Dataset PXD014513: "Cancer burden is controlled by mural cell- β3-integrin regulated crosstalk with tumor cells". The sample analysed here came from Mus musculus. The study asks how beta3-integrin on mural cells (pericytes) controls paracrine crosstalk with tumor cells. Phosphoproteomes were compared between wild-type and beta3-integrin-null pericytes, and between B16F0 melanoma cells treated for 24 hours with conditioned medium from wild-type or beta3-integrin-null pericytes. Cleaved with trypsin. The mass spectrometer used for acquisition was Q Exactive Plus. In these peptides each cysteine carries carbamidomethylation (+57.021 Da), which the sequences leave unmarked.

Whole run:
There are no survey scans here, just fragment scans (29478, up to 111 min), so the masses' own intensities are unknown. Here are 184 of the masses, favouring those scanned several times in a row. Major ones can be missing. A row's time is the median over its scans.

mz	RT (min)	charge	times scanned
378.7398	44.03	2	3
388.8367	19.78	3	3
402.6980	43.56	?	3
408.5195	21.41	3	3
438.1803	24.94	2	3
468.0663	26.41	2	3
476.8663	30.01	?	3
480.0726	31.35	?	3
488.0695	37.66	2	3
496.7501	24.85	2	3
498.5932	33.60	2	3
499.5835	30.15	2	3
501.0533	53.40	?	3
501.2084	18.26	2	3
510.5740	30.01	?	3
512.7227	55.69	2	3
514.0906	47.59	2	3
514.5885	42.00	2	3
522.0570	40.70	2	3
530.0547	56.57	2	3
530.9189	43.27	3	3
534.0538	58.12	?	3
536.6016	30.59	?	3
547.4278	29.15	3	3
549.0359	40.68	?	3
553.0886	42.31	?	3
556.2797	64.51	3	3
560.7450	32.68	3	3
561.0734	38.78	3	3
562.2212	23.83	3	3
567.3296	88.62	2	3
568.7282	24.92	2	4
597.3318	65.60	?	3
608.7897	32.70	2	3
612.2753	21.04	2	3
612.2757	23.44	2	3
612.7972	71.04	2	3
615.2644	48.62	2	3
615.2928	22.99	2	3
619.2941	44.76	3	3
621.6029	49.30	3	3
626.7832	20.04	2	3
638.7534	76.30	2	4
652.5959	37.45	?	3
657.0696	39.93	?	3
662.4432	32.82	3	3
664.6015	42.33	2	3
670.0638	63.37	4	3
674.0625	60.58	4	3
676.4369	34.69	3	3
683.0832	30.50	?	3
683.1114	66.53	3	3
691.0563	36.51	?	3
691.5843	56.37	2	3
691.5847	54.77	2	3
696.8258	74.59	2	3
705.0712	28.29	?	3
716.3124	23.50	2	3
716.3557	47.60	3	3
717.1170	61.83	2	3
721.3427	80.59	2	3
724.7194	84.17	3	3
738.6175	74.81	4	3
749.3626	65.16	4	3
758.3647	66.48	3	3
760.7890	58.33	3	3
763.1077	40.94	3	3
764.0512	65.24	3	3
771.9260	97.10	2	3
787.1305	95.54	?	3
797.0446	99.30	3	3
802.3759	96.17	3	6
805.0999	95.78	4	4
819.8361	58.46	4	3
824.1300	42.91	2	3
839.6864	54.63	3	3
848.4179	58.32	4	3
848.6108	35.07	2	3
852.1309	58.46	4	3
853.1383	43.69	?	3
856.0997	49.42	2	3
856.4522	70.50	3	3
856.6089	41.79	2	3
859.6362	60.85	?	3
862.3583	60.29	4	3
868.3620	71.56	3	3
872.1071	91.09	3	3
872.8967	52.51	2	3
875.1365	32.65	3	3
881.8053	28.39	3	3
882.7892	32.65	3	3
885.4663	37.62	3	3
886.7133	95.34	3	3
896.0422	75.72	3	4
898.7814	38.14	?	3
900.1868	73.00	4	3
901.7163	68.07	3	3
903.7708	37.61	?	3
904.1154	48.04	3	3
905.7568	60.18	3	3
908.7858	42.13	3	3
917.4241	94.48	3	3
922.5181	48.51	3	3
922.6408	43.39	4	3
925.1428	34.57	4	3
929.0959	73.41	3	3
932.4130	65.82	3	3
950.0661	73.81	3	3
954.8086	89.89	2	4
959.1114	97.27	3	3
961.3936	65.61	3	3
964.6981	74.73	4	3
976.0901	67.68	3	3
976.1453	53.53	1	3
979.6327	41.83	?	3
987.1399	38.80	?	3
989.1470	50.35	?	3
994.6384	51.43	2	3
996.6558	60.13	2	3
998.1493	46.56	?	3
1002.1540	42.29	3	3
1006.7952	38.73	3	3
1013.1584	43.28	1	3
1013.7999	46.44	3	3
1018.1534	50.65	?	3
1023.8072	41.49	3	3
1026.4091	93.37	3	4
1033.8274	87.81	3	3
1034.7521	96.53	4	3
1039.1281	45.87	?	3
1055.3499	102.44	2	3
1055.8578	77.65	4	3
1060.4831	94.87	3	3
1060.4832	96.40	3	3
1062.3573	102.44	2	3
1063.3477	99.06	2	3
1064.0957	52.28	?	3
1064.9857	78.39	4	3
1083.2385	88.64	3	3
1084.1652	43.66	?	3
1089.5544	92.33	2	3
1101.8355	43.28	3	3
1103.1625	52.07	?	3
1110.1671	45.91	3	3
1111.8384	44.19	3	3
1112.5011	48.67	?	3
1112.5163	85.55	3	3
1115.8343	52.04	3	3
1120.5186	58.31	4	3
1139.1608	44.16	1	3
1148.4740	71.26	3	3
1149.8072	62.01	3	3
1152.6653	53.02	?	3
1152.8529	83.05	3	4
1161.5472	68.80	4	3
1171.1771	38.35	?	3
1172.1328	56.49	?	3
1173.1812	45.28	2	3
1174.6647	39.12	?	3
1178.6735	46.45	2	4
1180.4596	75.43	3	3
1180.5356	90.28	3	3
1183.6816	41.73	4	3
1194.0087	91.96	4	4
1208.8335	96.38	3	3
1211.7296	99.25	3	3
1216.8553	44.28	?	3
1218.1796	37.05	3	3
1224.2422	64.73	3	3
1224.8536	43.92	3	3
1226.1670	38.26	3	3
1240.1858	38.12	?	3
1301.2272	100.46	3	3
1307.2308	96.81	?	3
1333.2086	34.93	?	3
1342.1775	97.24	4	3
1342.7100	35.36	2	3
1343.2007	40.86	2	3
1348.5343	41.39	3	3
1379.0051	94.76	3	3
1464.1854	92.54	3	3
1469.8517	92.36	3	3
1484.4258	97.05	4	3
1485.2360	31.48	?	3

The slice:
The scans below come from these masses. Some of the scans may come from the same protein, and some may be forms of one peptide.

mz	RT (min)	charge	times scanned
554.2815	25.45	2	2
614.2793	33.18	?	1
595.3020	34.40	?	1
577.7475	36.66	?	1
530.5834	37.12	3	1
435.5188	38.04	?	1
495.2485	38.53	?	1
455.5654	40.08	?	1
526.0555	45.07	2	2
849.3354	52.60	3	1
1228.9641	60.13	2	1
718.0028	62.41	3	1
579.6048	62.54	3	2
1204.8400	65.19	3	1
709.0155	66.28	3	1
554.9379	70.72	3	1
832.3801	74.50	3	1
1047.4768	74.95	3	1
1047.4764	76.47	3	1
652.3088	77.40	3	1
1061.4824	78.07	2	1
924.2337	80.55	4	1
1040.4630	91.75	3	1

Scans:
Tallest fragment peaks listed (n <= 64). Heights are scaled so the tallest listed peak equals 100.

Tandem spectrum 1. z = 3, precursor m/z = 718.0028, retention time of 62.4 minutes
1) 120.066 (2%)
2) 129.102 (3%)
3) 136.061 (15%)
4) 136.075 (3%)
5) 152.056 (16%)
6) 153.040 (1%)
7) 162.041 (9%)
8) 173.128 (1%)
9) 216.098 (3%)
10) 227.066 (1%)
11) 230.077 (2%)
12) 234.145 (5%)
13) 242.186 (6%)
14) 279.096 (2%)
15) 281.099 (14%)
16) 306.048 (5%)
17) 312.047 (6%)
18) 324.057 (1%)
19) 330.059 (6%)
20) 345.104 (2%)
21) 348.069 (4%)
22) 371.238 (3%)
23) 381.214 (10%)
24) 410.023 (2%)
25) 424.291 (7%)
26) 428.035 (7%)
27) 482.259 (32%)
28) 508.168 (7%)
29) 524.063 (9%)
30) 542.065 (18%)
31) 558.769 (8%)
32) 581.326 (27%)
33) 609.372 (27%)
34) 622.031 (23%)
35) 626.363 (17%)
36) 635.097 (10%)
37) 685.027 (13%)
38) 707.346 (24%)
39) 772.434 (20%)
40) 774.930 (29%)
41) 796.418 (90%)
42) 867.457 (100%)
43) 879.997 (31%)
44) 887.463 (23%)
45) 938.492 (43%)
Interpretation: KLS[+79.9663]IGQYDNDAASQVTFSK, probability 0.99
Source protein: Tensin-3 (Tns3, Q5SSZ5)
Peaks accounted for: y1-H2O 129.102, imm. Y 136.075, int. SQ 216.098, int. DN 230.077, y2 234.145, b2 242.186, int. YD 279.096, int. DND 345.104, y3 381.214, b4-H3PO4 424.291, y4 482.259, int. YDND 508.168, b10-H3PO4^2 558.769, y5 581.326, b6-H3PO4 609.372, b6 707.346, b7-H3PO4 772.434, y7 796.418, y8 867.457, b8-H3PO4 887.463, y9 938.492

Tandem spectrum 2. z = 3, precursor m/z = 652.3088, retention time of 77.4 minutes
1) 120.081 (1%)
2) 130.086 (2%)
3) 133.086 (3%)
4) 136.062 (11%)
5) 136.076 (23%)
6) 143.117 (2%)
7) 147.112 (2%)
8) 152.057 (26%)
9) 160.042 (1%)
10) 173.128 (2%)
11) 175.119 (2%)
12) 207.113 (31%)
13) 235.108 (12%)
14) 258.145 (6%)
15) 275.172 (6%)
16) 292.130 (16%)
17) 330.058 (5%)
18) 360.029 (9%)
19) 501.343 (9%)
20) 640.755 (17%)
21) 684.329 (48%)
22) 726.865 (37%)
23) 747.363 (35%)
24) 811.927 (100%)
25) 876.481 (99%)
Interpretation: AYGLLS[+79.9663]PCHPYDILQK, probability 0.90
Source protein: ARL14 effector protein (Arl14ep, Q8BIX3)
Peaks accounted for: y1-NH3 130.086, imm. Y 136.076, y1 147.112, a2 207.113, b2 235.108, y2-NH3 258.145, y2 275.172, b3 292.130, y4 501.343, y12-H3PO4^2 726.865, y14-H3PO4^2 811.927, y7 876.481

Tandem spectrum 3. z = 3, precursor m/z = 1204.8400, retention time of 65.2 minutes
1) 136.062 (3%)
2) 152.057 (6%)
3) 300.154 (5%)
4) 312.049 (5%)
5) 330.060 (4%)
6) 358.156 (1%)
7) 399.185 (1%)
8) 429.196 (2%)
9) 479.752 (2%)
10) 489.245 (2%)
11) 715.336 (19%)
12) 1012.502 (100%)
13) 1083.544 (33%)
Interpretation: LADLEEESES[+79.9663]WDNSEAEEEEKAPVTPEGAEGR, probability 0.20; else LADLEEES[+79.9663]ESWDNSEAEEEEKAPVTPEGAEGR, probability 0.20; else LADLEEESESWDNS[+79.9663]EAEEEEKAPVTPEGAEGR, probability 0.20; else none of these, probability 0.40
The doubt is over which residue is modified.
Source protein: Folliculin (Flcn, Q8QZS3), if the peptide is right
Peaks accounted for (best match): b3 300.154, int. ADLE 429.196, y5 489.245, y7 715.336, y10 1012.502, y11 1083.544

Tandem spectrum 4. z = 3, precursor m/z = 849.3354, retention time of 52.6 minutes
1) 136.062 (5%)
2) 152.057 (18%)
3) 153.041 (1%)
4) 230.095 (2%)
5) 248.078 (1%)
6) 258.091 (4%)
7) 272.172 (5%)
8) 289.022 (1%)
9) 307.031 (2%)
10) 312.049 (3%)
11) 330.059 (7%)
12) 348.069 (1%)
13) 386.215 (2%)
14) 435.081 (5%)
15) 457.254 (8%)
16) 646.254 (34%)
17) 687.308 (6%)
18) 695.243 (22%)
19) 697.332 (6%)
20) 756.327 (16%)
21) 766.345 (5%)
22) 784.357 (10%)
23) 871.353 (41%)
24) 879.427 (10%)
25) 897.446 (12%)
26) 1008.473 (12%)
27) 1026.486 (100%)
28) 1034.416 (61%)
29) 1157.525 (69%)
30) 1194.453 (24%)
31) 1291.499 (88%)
Interpretation: GSQVTHSSLEMPCYDS[+79.9663]DDANPR, probability 0.99
Source protein: Neuron navigator 1 (Nav1, A0A589P973)
Peaks accounted for: int. PC-CO 230.095, int. PC 258.091, y2 272.172, y3 386.215, y4 457.254, y11-H3PO4^2 646.254, y6 687.308, y11^2 695.243, b7 697.332, y7-H3PO4 756.327, b8-H2O 766.345, b8 784.357, y8-H3PO4 871.353, b9-H2O 879.427, b9 897.446, b10-H2O 1008.473, b10 1026.486, y9-H3PO4 1034.416, b11 1157.525, y10-H3PO4 1194.453, y11-H3PO4 1291.499

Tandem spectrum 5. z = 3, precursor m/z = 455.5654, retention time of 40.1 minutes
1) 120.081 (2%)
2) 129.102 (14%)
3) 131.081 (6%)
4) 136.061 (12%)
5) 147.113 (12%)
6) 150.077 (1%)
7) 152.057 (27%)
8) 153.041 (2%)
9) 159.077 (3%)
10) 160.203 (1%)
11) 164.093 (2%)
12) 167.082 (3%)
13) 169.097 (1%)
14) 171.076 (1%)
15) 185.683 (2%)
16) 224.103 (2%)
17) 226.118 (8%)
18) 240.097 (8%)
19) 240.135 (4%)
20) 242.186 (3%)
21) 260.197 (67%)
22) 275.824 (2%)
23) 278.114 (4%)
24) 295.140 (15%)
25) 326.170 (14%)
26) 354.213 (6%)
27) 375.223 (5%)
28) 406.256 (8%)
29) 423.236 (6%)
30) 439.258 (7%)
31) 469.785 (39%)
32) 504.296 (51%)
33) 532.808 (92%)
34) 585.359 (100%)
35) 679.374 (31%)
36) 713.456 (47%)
Interpretation: ASTS[+79.9663]PQKPLDLK, probability 0.98
Source protein: Nuclear receptor corepressor 2 (Ncor2, Q9WU42)
Peaks accounted for: y1-H2O 129.102, a2 131.081, y1 147.113, b2 159.077, int. PQ 226.118, y2-H2O 242.186, y2 260.197, int. PLD 326.170, int. PQK 354.213, y3 375.223, int. PLDL 439.258, y8^2 469.785, y9-H3PO4^2 504.296, y5 585.359, int. PQKPLD 679.374, y6 713.456

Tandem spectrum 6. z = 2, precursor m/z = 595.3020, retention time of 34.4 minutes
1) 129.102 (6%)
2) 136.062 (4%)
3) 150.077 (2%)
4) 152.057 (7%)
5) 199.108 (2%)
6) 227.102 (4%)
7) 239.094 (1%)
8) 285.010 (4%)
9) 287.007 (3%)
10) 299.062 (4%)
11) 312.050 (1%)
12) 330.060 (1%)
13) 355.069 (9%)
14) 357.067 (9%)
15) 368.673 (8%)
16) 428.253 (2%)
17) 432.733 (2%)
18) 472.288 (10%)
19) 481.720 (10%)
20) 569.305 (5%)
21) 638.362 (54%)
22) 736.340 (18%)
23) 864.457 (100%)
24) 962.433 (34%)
Interpretation: KVPEPS[+79.9663]PVTR, probability 0.90
Source protein: Kinesin-like protein KIF21A (Kif21a, Q9QXL2)
Peaks accounted for: int. PE-CO 199.108, int. PE 227.102, y6^2 368.673, y8-H3PO4^2 432.733, y4 472.288, y8^2 481.720, y6-H3PO4 638.362, y6 736.340, y8-H3PO4 864.457, y8 962.433

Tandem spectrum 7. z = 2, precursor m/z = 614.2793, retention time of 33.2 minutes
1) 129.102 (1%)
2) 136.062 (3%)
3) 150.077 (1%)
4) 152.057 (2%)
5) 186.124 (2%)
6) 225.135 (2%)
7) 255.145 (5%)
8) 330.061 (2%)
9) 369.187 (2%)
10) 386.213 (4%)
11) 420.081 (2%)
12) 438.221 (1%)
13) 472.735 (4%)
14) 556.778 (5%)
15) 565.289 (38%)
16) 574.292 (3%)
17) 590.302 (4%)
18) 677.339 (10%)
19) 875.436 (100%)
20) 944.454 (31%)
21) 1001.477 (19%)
Interpretation: KGS[+79.9663]PTSGFPNR, probability 0.99
Source protein: Protein FAM83H (Fam83h, Q148V8)
Peaks accounted for: b2 186.124, b3-H3PO4 255.145, y3-NH3 369.187, y3 386.213, y8^2 438.221, y9-H3PO4^2 472.735, precursor-H3PO4^2 565.289, y5 590.302, y6 677.339, y8 875.436, y9-H3PO4 944.454, y10-H3PO4 1001.477

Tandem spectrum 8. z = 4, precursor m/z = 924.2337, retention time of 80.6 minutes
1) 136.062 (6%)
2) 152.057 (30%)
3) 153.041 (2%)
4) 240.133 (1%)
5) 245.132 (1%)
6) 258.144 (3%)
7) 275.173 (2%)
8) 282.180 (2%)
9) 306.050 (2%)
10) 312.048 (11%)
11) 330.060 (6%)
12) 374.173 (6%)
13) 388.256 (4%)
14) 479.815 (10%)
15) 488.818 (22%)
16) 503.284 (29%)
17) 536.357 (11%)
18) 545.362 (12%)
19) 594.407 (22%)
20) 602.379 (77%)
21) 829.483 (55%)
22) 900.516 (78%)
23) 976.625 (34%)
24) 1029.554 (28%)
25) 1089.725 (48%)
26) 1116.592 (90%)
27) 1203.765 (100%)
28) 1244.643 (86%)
Interpretation: RKPVLPALTINPTIAEGPS[+79.9663]PTSEGASEANLVDLQK, probability 0.70; else RKPVLPALTINPTIAEGPSPT[+79.9663]SEGASEANLVDLQK, probability 0.05; else RKPVLPALTINPT[+79.9663]IAEGPSPTSEGASEANLVDLQK, probability 0.05; else RKPVLPALTINPTIAEGPSPTS[+79.9663]EGASEANLVDLQK, probability 0.05
The doubt is over which residue is modified.
Source protein: Dual specificity mitogen-activated protein kinase kinase 2 (Map2k2, Q63932)
Peaks accounted for (best match): y2-NH3 258.144, y2 275.173, int. LPA 282.180, y3 388.256, b9-H2O^2 479.815, b9^2 488.818, y4 503.284, b10-H2O^2 536.357, b10^2 545.362, b5 594.407, b11^2 602.379, y7 829.483, y8 900.516, b9 976.625, y9 1029.554, b10 1089.725, y10 1116.592, b11 1203.765, y12 1244.643

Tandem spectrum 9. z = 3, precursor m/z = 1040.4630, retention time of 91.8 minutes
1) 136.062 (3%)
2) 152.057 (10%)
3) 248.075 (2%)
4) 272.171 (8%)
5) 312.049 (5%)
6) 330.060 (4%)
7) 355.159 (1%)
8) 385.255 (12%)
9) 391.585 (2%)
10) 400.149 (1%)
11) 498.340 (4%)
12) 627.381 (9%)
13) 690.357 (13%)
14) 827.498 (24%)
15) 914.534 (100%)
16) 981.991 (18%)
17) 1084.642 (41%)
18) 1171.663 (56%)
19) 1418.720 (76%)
Interpretation: DSSQES[+79.9663]QSGTVSDAELSCSGISSLEILPR, probability 0.20; else DSSQESQS[+79.9663]GTVSDAELSCSGISSLEILPR, probability 0.15; else DS[+79.9663]SQESQSGTVSDAELSCSGISSLEILPR, probability 0.15; else DSS[+79.9663]QESQSGTVSDAELSCSGISSLEILPR, probability 0.15; else none of these, probability 0.35
The doubt is over which residue is modified.
Source protein: Deoxynucleotidyltransferase terminal-interacting protein 2 (Dnttip2, Q8R2M2), if the peptide is right
Peaks accounted for (best match): y2 272.171, y3 385.255, b4-H2O 400.149, y4 498.340, y5 627.381, y7 827.498, y8 914.534, y10 1084.642, y11 1171.663, y13 1418.720

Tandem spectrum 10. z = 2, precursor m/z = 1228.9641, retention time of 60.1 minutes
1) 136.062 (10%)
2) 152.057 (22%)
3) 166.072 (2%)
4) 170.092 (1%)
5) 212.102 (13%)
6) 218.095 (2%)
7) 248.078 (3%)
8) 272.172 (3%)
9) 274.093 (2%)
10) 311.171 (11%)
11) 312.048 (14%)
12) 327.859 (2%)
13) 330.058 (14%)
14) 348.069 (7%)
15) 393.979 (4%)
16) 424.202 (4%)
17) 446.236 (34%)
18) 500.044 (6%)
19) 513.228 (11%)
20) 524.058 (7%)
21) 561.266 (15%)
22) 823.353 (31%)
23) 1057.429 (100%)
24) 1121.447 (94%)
Interpretation: NMPNVSDSETYNS[+79.9663]DFDDSSPR, probability 0.90
Source protein: Deoxynucleotidyltransferase terminal-interacting protein 2 (Dnttip2, Q8R2M2)
Peaks accounted for: int. PN 212.102, a2 218.095, y2 272.172, int. PNV 311.171, y4 446.236, int. PNVSD 513.228, y5 561.266, y7 823.353, b10-H2O 1057.429, y10-H3PO4 1121.447

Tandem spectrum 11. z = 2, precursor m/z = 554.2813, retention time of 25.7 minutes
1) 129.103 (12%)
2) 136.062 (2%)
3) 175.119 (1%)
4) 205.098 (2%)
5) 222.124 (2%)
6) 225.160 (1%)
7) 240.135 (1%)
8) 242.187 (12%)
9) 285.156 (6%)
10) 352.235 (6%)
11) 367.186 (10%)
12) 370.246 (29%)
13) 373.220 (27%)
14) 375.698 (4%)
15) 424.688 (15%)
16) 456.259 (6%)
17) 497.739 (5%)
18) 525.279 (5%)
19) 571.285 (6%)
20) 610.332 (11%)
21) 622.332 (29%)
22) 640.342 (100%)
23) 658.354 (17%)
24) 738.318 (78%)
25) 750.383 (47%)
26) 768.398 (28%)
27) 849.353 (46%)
Interpretation: LKQPST[+79.9663]PTR, probability 0.95
Source protein: Dual specificity mitogen-activated protein kinase kinase 2 (Map2k2, Q63932)
Peaks accounted for: y1 175.119, b2-NH3 225.160, b2 242.187, b3-H2O 352.235, b3 370.246, y3 373.220, y7-H2O^2 424.688, y4-H3PO4 456.259, y8^2 497.739, y6-H3PO4 640.342, y6 738.318, y7-H3PO4 768.398, y7-NH3 849.353

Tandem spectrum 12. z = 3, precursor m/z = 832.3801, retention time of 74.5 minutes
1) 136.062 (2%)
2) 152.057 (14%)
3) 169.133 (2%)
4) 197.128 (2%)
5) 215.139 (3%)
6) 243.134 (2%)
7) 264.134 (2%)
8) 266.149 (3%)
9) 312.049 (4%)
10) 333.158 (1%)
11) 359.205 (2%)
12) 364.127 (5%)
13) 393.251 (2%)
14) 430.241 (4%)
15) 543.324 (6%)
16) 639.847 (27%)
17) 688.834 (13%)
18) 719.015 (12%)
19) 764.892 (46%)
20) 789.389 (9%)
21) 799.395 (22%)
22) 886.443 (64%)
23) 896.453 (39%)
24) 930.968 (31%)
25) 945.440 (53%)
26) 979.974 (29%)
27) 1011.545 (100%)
Interpretation: LEPVS[+79.9663]PPS[+79.9663]PPHADPELELAPSR, probability 0.90
Source protein: Nuclear receptor corepressor 2 (Ncor2, Q9WU42)
Peaks accounted for: int. PV-CO 169.133, int. PV 197.128, a2 215.139, b2 243.134, y3 359.205, int. PVS[+79.9663] 364.127, y4 430.241, y5 543.324, y14^2 764.892, y15-H3PO4^2 799.395, y17-H3PO4^2 896.453, y17^2 945.440, y9 1011.545

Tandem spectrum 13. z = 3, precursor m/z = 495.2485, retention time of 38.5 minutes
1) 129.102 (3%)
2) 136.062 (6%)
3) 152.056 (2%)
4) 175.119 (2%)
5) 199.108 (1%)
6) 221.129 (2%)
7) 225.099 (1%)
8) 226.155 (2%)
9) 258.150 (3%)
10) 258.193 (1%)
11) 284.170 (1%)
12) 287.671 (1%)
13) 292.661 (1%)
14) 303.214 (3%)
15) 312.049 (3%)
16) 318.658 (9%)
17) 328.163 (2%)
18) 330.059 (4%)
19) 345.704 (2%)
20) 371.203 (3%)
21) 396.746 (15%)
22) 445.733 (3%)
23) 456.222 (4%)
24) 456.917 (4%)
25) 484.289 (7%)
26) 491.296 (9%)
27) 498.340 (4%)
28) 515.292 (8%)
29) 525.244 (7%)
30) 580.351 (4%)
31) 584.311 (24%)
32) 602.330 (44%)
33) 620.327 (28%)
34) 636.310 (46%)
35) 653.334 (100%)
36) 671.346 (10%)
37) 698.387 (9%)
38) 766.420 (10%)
Interpretation: KPTFQLSS[+79.9663]PDRK, probability 0.98
Source protein: Deoxynucleotidyltransferase terminal-interacting protein 2 (Dnttip2, Q8R2M2)
Peaks accounted for: y1-H2O 129.102, b2 226.155, y4^2 258.150, b5-H2O^2 292.661, y2 303.214, y4 515.292, b9-NH3^2 525.244, b5 602.330, b11-H3PO4^2 620.327, y6-H3PO4 671.346, b6-NH3 698.387

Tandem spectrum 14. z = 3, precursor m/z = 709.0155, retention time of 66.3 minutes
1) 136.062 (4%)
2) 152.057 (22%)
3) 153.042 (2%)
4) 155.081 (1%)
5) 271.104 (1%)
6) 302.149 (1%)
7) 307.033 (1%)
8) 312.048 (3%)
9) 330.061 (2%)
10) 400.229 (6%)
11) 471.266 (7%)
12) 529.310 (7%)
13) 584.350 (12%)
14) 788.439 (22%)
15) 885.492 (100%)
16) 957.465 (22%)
Interpretation: KTSLDVSNS[+79.9663]VEPGFLAPGAR, probability 0.35; else KTSLDVS[+79.9663]NSVEPGFLAPGAR, probability 0.25; else KTS[+79.9663]LDVSNSVEPGFLAPGAR, probability 0.15; else KT[+79.9663]SLDVSNSVEPGFLAPGAR, probability 0.10
The doubt is over which residue is modified.
Source protein: Neuron navigator 1 (Nav1, A0A589P973)
Peaks accounted for (best match): int. PG 155.081, int. PGF 302.149, y4 400.229, y5 471.266, y6 584.350, y8 788.439, y9 885.492

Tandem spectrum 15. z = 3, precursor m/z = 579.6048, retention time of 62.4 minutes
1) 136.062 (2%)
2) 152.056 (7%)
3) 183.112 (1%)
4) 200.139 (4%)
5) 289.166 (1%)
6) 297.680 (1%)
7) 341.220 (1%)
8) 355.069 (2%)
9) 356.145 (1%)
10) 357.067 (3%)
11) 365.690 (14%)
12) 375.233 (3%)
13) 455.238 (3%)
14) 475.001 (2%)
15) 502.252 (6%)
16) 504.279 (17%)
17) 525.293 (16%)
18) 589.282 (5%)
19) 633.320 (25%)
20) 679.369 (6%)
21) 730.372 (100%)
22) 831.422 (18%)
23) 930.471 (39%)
Interpretation: WRLS[+79.9663]PGETPEESLR, probability 0.99
Source protein: Phostensin (Ppp1r18, Q8BQ30)
Peaks accounted for: int. PEE 356.145, y6^2 365.690, y3 375.233, b8-H3PO4^2 455.238, y4 504.279, b4-H3PO4 525.293, y5 633.320, b6-H3PO4 679.369, y6 730.372, y7 831.422

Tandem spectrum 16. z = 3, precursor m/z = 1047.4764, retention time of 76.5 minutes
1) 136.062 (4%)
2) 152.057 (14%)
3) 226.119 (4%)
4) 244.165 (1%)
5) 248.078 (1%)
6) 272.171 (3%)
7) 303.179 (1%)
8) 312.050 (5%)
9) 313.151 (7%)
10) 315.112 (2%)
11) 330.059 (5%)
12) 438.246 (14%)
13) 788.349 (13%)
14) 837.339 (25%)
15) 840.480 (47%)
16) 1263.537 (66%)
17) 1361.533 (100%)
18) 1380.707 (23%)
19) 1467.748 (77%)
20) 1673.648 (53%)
Interpretation: KPSLVSDLPWEGASPQSPSFSGSEDSGS[+79.9663]PK, probability 0.20; else KPSLVSDLPWEGASPQSPSFS[+79.9663]GSEDSGSPK, probability 0.20; else KPSLVSDLPWEGASPQSPS[+79.9663]FSGSEDSGSPK, probability 0.10; else KPSLVSDLPWEGASPQSPSFSGSEDS[+79.9663]GSPK, probability 0.05; else none of these, probability 0.45
The doubt is over which residue is modified.
Source protein: Beta-2-syntrophin (Sntb2, Q61235), if the peptide is right
Peaks accounted for (best match): int. PQ 226.119, y2 244.165, int. SPQ 313.151, y8-H3PO4 788.349, y16^2 837.339, b8 840.480, y13-H3PO4 1263.537, y13 1361.533, b13 1380.707, b14 1467.748, y16 1673.648

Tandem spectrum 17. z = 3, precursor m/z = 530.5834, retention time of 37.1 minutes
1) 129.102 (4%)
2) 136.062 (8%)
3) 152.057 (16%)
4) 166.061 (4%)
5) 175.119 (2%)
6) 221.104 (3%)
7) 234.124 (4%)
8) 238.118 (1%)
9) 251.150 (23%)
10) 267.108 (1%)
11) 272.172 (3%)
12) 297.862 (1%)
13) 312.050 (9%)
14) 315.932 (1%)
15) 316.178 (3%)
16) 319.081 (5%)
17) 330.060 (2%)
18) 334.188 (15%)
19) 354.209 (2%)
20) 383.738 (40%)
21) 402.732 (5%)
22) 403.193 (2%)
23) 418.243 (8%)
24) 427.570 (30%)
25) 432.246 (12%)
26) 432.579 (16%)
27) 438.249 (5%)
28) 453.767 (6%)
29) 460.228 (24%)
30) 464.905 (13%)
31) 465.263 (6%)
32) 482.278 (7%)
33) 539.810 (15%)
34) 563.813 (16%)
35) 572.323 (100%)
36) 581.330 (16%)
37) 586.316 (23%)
Interpretation: IHT[+79.9663]PGAS[+79.9663]PQLRPR, probability 0.99
Source protein: Neuron navigator 1 (Nav1, A0A589P973)
Peaks accounted for: y1 175.119, b2 251.150, y2 272.172, b3-H3PO4 334.188, y6^2 383.738, y7-H3PO4^2 418.243, y8-H3PO4^2 453.767, y9-H3PO4^2 482.278

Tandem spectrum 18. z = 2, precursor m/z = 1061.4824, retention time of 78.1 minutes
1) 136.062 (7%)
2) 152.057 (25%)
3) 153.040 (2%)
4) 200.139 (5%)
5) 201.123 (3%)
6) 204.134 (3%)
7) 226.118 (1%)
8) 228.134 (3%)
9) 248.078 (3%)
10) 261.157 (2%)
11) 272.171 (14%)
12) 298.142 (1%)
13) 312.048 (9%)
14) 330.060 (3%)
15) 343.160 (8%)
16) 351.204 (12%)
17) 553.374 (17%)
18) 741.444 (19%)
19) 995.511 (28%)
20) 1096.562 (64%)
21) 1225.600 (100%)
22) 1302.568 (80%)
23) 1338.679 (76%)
Interpretation: ATLS[+79.9663]DSEIETNSATSAIFGK, probability 0.55; else AT[+79.9663]LSDSEIETNSATSAIFGK, probability 0.20; else ATLSDS[+79.9663]EIETNSATSAIFGK, probability 0.15
The doubt is over which residue is modified.
Source protein: MAP kinase-activating death domain protein (Madd, Q80U28)
Peaks accounted for (best match): y2 204.134, int. IF 261.157, y3 351.204, y10 995.511, y11 1096.562, y12 1225.600, y13 1338.679

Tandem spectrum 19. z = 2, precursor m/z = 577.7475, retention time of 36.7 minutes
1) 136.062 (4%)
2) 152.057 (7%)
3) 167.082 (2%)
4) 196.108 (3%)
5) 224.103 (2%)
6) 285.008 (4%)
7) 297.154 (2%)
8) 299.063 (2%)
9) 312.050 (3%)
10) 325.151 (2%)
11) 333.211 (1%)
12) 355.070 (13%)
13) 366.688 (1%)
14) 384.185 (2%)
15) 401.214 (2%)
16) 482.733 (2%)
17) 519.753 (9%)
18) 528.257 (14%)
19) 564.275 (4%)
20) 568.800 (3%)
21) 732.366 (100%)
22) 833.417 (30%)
Interpretation: GS[+79.9663]PTPAYPER, probability 0.90
Source protein: Protein FAM83H (Fam83h, Q148V8)
Peaks accounted for: b3-H3PO4 224.103, b4-H3PO4 325.151, y6^2 366.688, y3-NH3 384.185, y3 401.214, y4 564.275, y6 732.366, y7 833.417

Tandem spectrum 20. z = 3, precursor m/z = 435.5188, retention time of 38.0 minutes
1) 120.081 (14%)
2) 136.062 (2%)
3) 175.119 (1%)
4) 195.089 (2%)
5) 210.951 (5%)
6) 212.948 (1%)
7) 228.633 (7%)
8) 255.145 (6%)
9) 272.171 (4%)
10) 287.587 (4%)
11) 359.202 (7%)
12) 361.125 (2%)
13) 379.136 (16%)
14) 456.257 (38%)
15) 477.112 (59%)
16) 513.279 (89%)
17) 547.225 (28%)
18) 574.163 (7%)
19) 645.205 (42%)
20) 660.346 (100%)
Interpretation: HGS[+79.9663]DPAFGPSPR, probability 0.99
Source protein: Protein FAM83H (Fam83h, Q148V8)
Peaks accounted for: imm. F 120.081, y1 175.119, b2 195.089, y4^2 228.633, y2-NH3 255.145, y2 272.171, b5^2 287.587, y3 359.202, b4-H3PO4 379.136, y4 456.257, b4 477.112, y5 513.279, b6-H3PO4 547.225, b5 574.163, b6 645.205, y6 660.346

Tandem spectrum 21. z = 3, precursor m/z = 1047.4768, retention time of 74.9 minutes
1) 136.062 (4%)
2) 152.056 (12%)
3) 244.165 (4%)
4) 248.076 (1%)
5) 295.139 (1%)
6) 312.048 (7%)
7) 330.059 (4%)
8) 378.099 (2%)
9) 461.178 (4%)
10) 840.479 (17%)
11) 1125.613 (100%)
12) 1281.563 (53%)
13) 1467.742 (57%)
Interpretation: KPSLVSDLPWEGASPQS[+79.9663]PSFSGSEDSGSPK, probability 0.45; else KPSLVSDLPWEGAS[+79.9663]PQSPSFSGSEDSGSPK, probability 0.10; else none of these, probability 0.45
The doubt is over which residue is modified.
Source protein: Beta-2-syntrophin (Sntb2, Q61235), if the peptide is right
Peaks accounted for (best match): y2 244.165, b8 840.479, y13 1281.563, b14 1467.742

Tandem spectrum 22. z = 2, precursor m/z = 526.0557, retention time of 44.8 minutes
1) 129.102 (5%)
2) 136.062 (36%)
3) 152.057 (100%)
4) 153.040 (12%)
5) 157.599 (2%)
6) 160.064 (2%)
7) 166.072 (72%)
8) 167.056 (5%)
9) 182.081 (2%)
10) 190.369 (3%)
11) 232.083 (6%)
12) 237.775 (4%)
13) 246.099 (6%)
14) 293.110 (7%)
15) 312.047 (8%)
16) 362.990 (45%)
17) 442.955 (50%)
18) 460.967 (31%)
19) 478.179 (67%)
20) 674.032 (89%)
Interpretation: no confident match

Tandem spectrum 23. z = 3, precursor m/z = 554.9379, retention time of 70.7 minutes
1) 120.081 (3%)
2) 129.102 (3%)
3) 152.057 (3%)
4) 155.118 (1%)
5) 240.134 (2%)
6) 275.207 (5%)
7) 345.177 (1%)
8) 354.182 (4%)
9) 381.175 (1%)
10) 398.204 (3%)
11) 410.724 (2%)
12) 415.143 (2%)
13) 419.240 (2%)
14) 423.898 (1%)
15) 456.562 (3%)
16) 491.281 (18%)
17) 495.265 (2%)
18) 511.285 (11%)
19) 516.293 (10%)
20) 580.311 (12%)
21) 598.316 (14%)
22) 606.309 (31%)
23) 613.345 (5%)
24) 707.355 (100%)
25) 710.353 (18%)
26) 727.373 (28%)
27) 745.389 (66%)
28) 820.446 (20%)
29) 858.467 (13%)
Interpretation: S[+79.9663]LTNLSFLTDSEKK, probability 0.65; else SLT[+79.9663]NLSFLTDSEKK, probability 0.25
The doubt is over which residue is modified.
Source protein: Neuron navigator 1 (Nav1, A0A589P973)
Peaks accounted for (best match): imm. F 120.081, y1-H2O 129.102, y2 275.207, y6-H2O^2 345.177, y6^2 354.182, b4-H3PO4 398.204, y7^2 410.724, y4 491.281, b5-H3PO4 511.285, b6-H3PO4 598.316, y5 606.309, y6 707.355, b7-H3PO4 745.389, y7 820.446, b8-H3PO4 858.467

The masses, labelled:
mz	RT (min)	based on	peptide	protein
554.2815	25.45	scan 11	LKQPST[+79.9663]PTR	Map2k2
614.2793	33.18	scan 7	KGS[+79.9663]PTSGFPNR	Fam83h
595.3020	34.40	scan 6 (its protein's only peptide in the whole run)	KVPEPS[+79.9663]PVTR	Kif21a (rests on one peptide)
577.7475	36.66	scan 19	GS[+79.9663]PTPAYPER	Fam83h
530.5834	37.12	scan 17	IHT[+79.9663]PGAS[+79.9663]PQLRPR	Nav1
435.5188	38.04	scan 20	HGS[+79.9663]DPAFGPSPR	Fam83h
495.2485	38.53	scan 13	KPTFQLSS[+79.9663]PDRK	Dnttip2
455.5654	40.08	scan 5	ASTS[+79.9663]PQKPLDLK	Ncor2
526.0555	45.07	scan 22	unlabelled	-
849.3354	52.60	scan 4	GSQVTHSSLEMPCYDS[+79.9663]DDANPR	Nav1
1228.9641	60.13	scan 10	NMPNVSDSETYNS[+79.9663]DFDDSSPR	Dnttip2
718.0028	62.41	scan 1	KLS[+79.9663]IGQYDNDAASQVTFSK	Tns3
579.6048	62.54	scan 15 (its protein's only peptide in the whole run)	WRLS[+79.9663]PGETPEESLR	Ppp1r18 (rests on one peptide)
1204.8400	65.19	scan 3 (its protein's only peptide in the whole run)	LADLEEESES[+79.9663]WDNSEAEEEEKAPVTPEGAEGR (only a guess)	Flcn, if the peptide is right (rests on one peptide)
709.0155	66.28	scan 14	KTSLDVSNS[+79.9663]VEPGFLAPGAR (site uncertain)	Nav1
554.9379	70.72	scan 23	S[+79.9663]LTNLSFLTDSEKK (site uncertain)	Nav1
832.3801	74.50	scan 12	LEPVS[+79.9663]PPS[+79.9663]PPHADPELELAPSR	Ncor2
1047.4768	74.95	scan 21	KPSLVSDLPWEGASPQS[+79.9663]PSFSGSEDSGSPK (only a guess)	Sntb2, if the peptide is right
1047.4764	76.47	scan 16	KPSLVSDLPWEGASPQSPSFSGSEDSGS[+79.9663]PK (only a guess)	Sntb2, if the peptide is right
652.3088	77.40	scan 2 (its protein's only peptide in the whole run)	AYGLLS[+79.9663]PCHPYDILQK	Arl14ep (rests on one peptide)
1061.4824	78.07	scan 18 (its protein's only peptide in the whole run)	ATLS[+79.9663]DSEIETNSATSAIFGK (site uncertain)	Madd (rests on one peptide)
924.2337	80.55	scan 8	RKPVLPALTINPTIAEGPS[+79.9663]PTSEGASEANLVDLQK (site uncertain)	Map2k2
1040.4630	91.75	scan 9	DSSQES[+79.9663]QSGTVSDAELSCSGISSLEILPR (only a guess)	Dnttip2, if the peptide is right

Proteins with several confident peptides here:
- Scans 4, 14, 17 and 23: 4 peptides of Neuron navigator 1 (Nav1, A0A589P973). These scans cover residues 30-42, 376-389, 567-588 and 932-951 of its 2098 residues.
- Scans 5 and 12: 2 peptides of Nuclear receptor corepressor 2 (Ncor2, Q9WU42). These scans cover residues 145-166 and 952-963 of its 2472 residues.
- Scans 7, 19 and 20: 3 peptides of Protein FAM83H (Fam83h, Q148V8). These scans cover residues 520-531, 870-879 and 913-923 of its 1209 residues.
- Scans 8 and 11: 2 peptides of Dual specificity mitogen-activated protein kinase kinase 2 (Map2k2, Q63932). These scans cover residues 5-39 and 390-398 of its 401 residues.
- Scans 10 and 13: 2 peptides of Deoxynucleotidyltransferase terminal-interacting protein 2 (Dnttip2, Q8R2M2). These scans cover residues 243-263 and 346-357 of its 758 residues. Scan 9 may belong here too.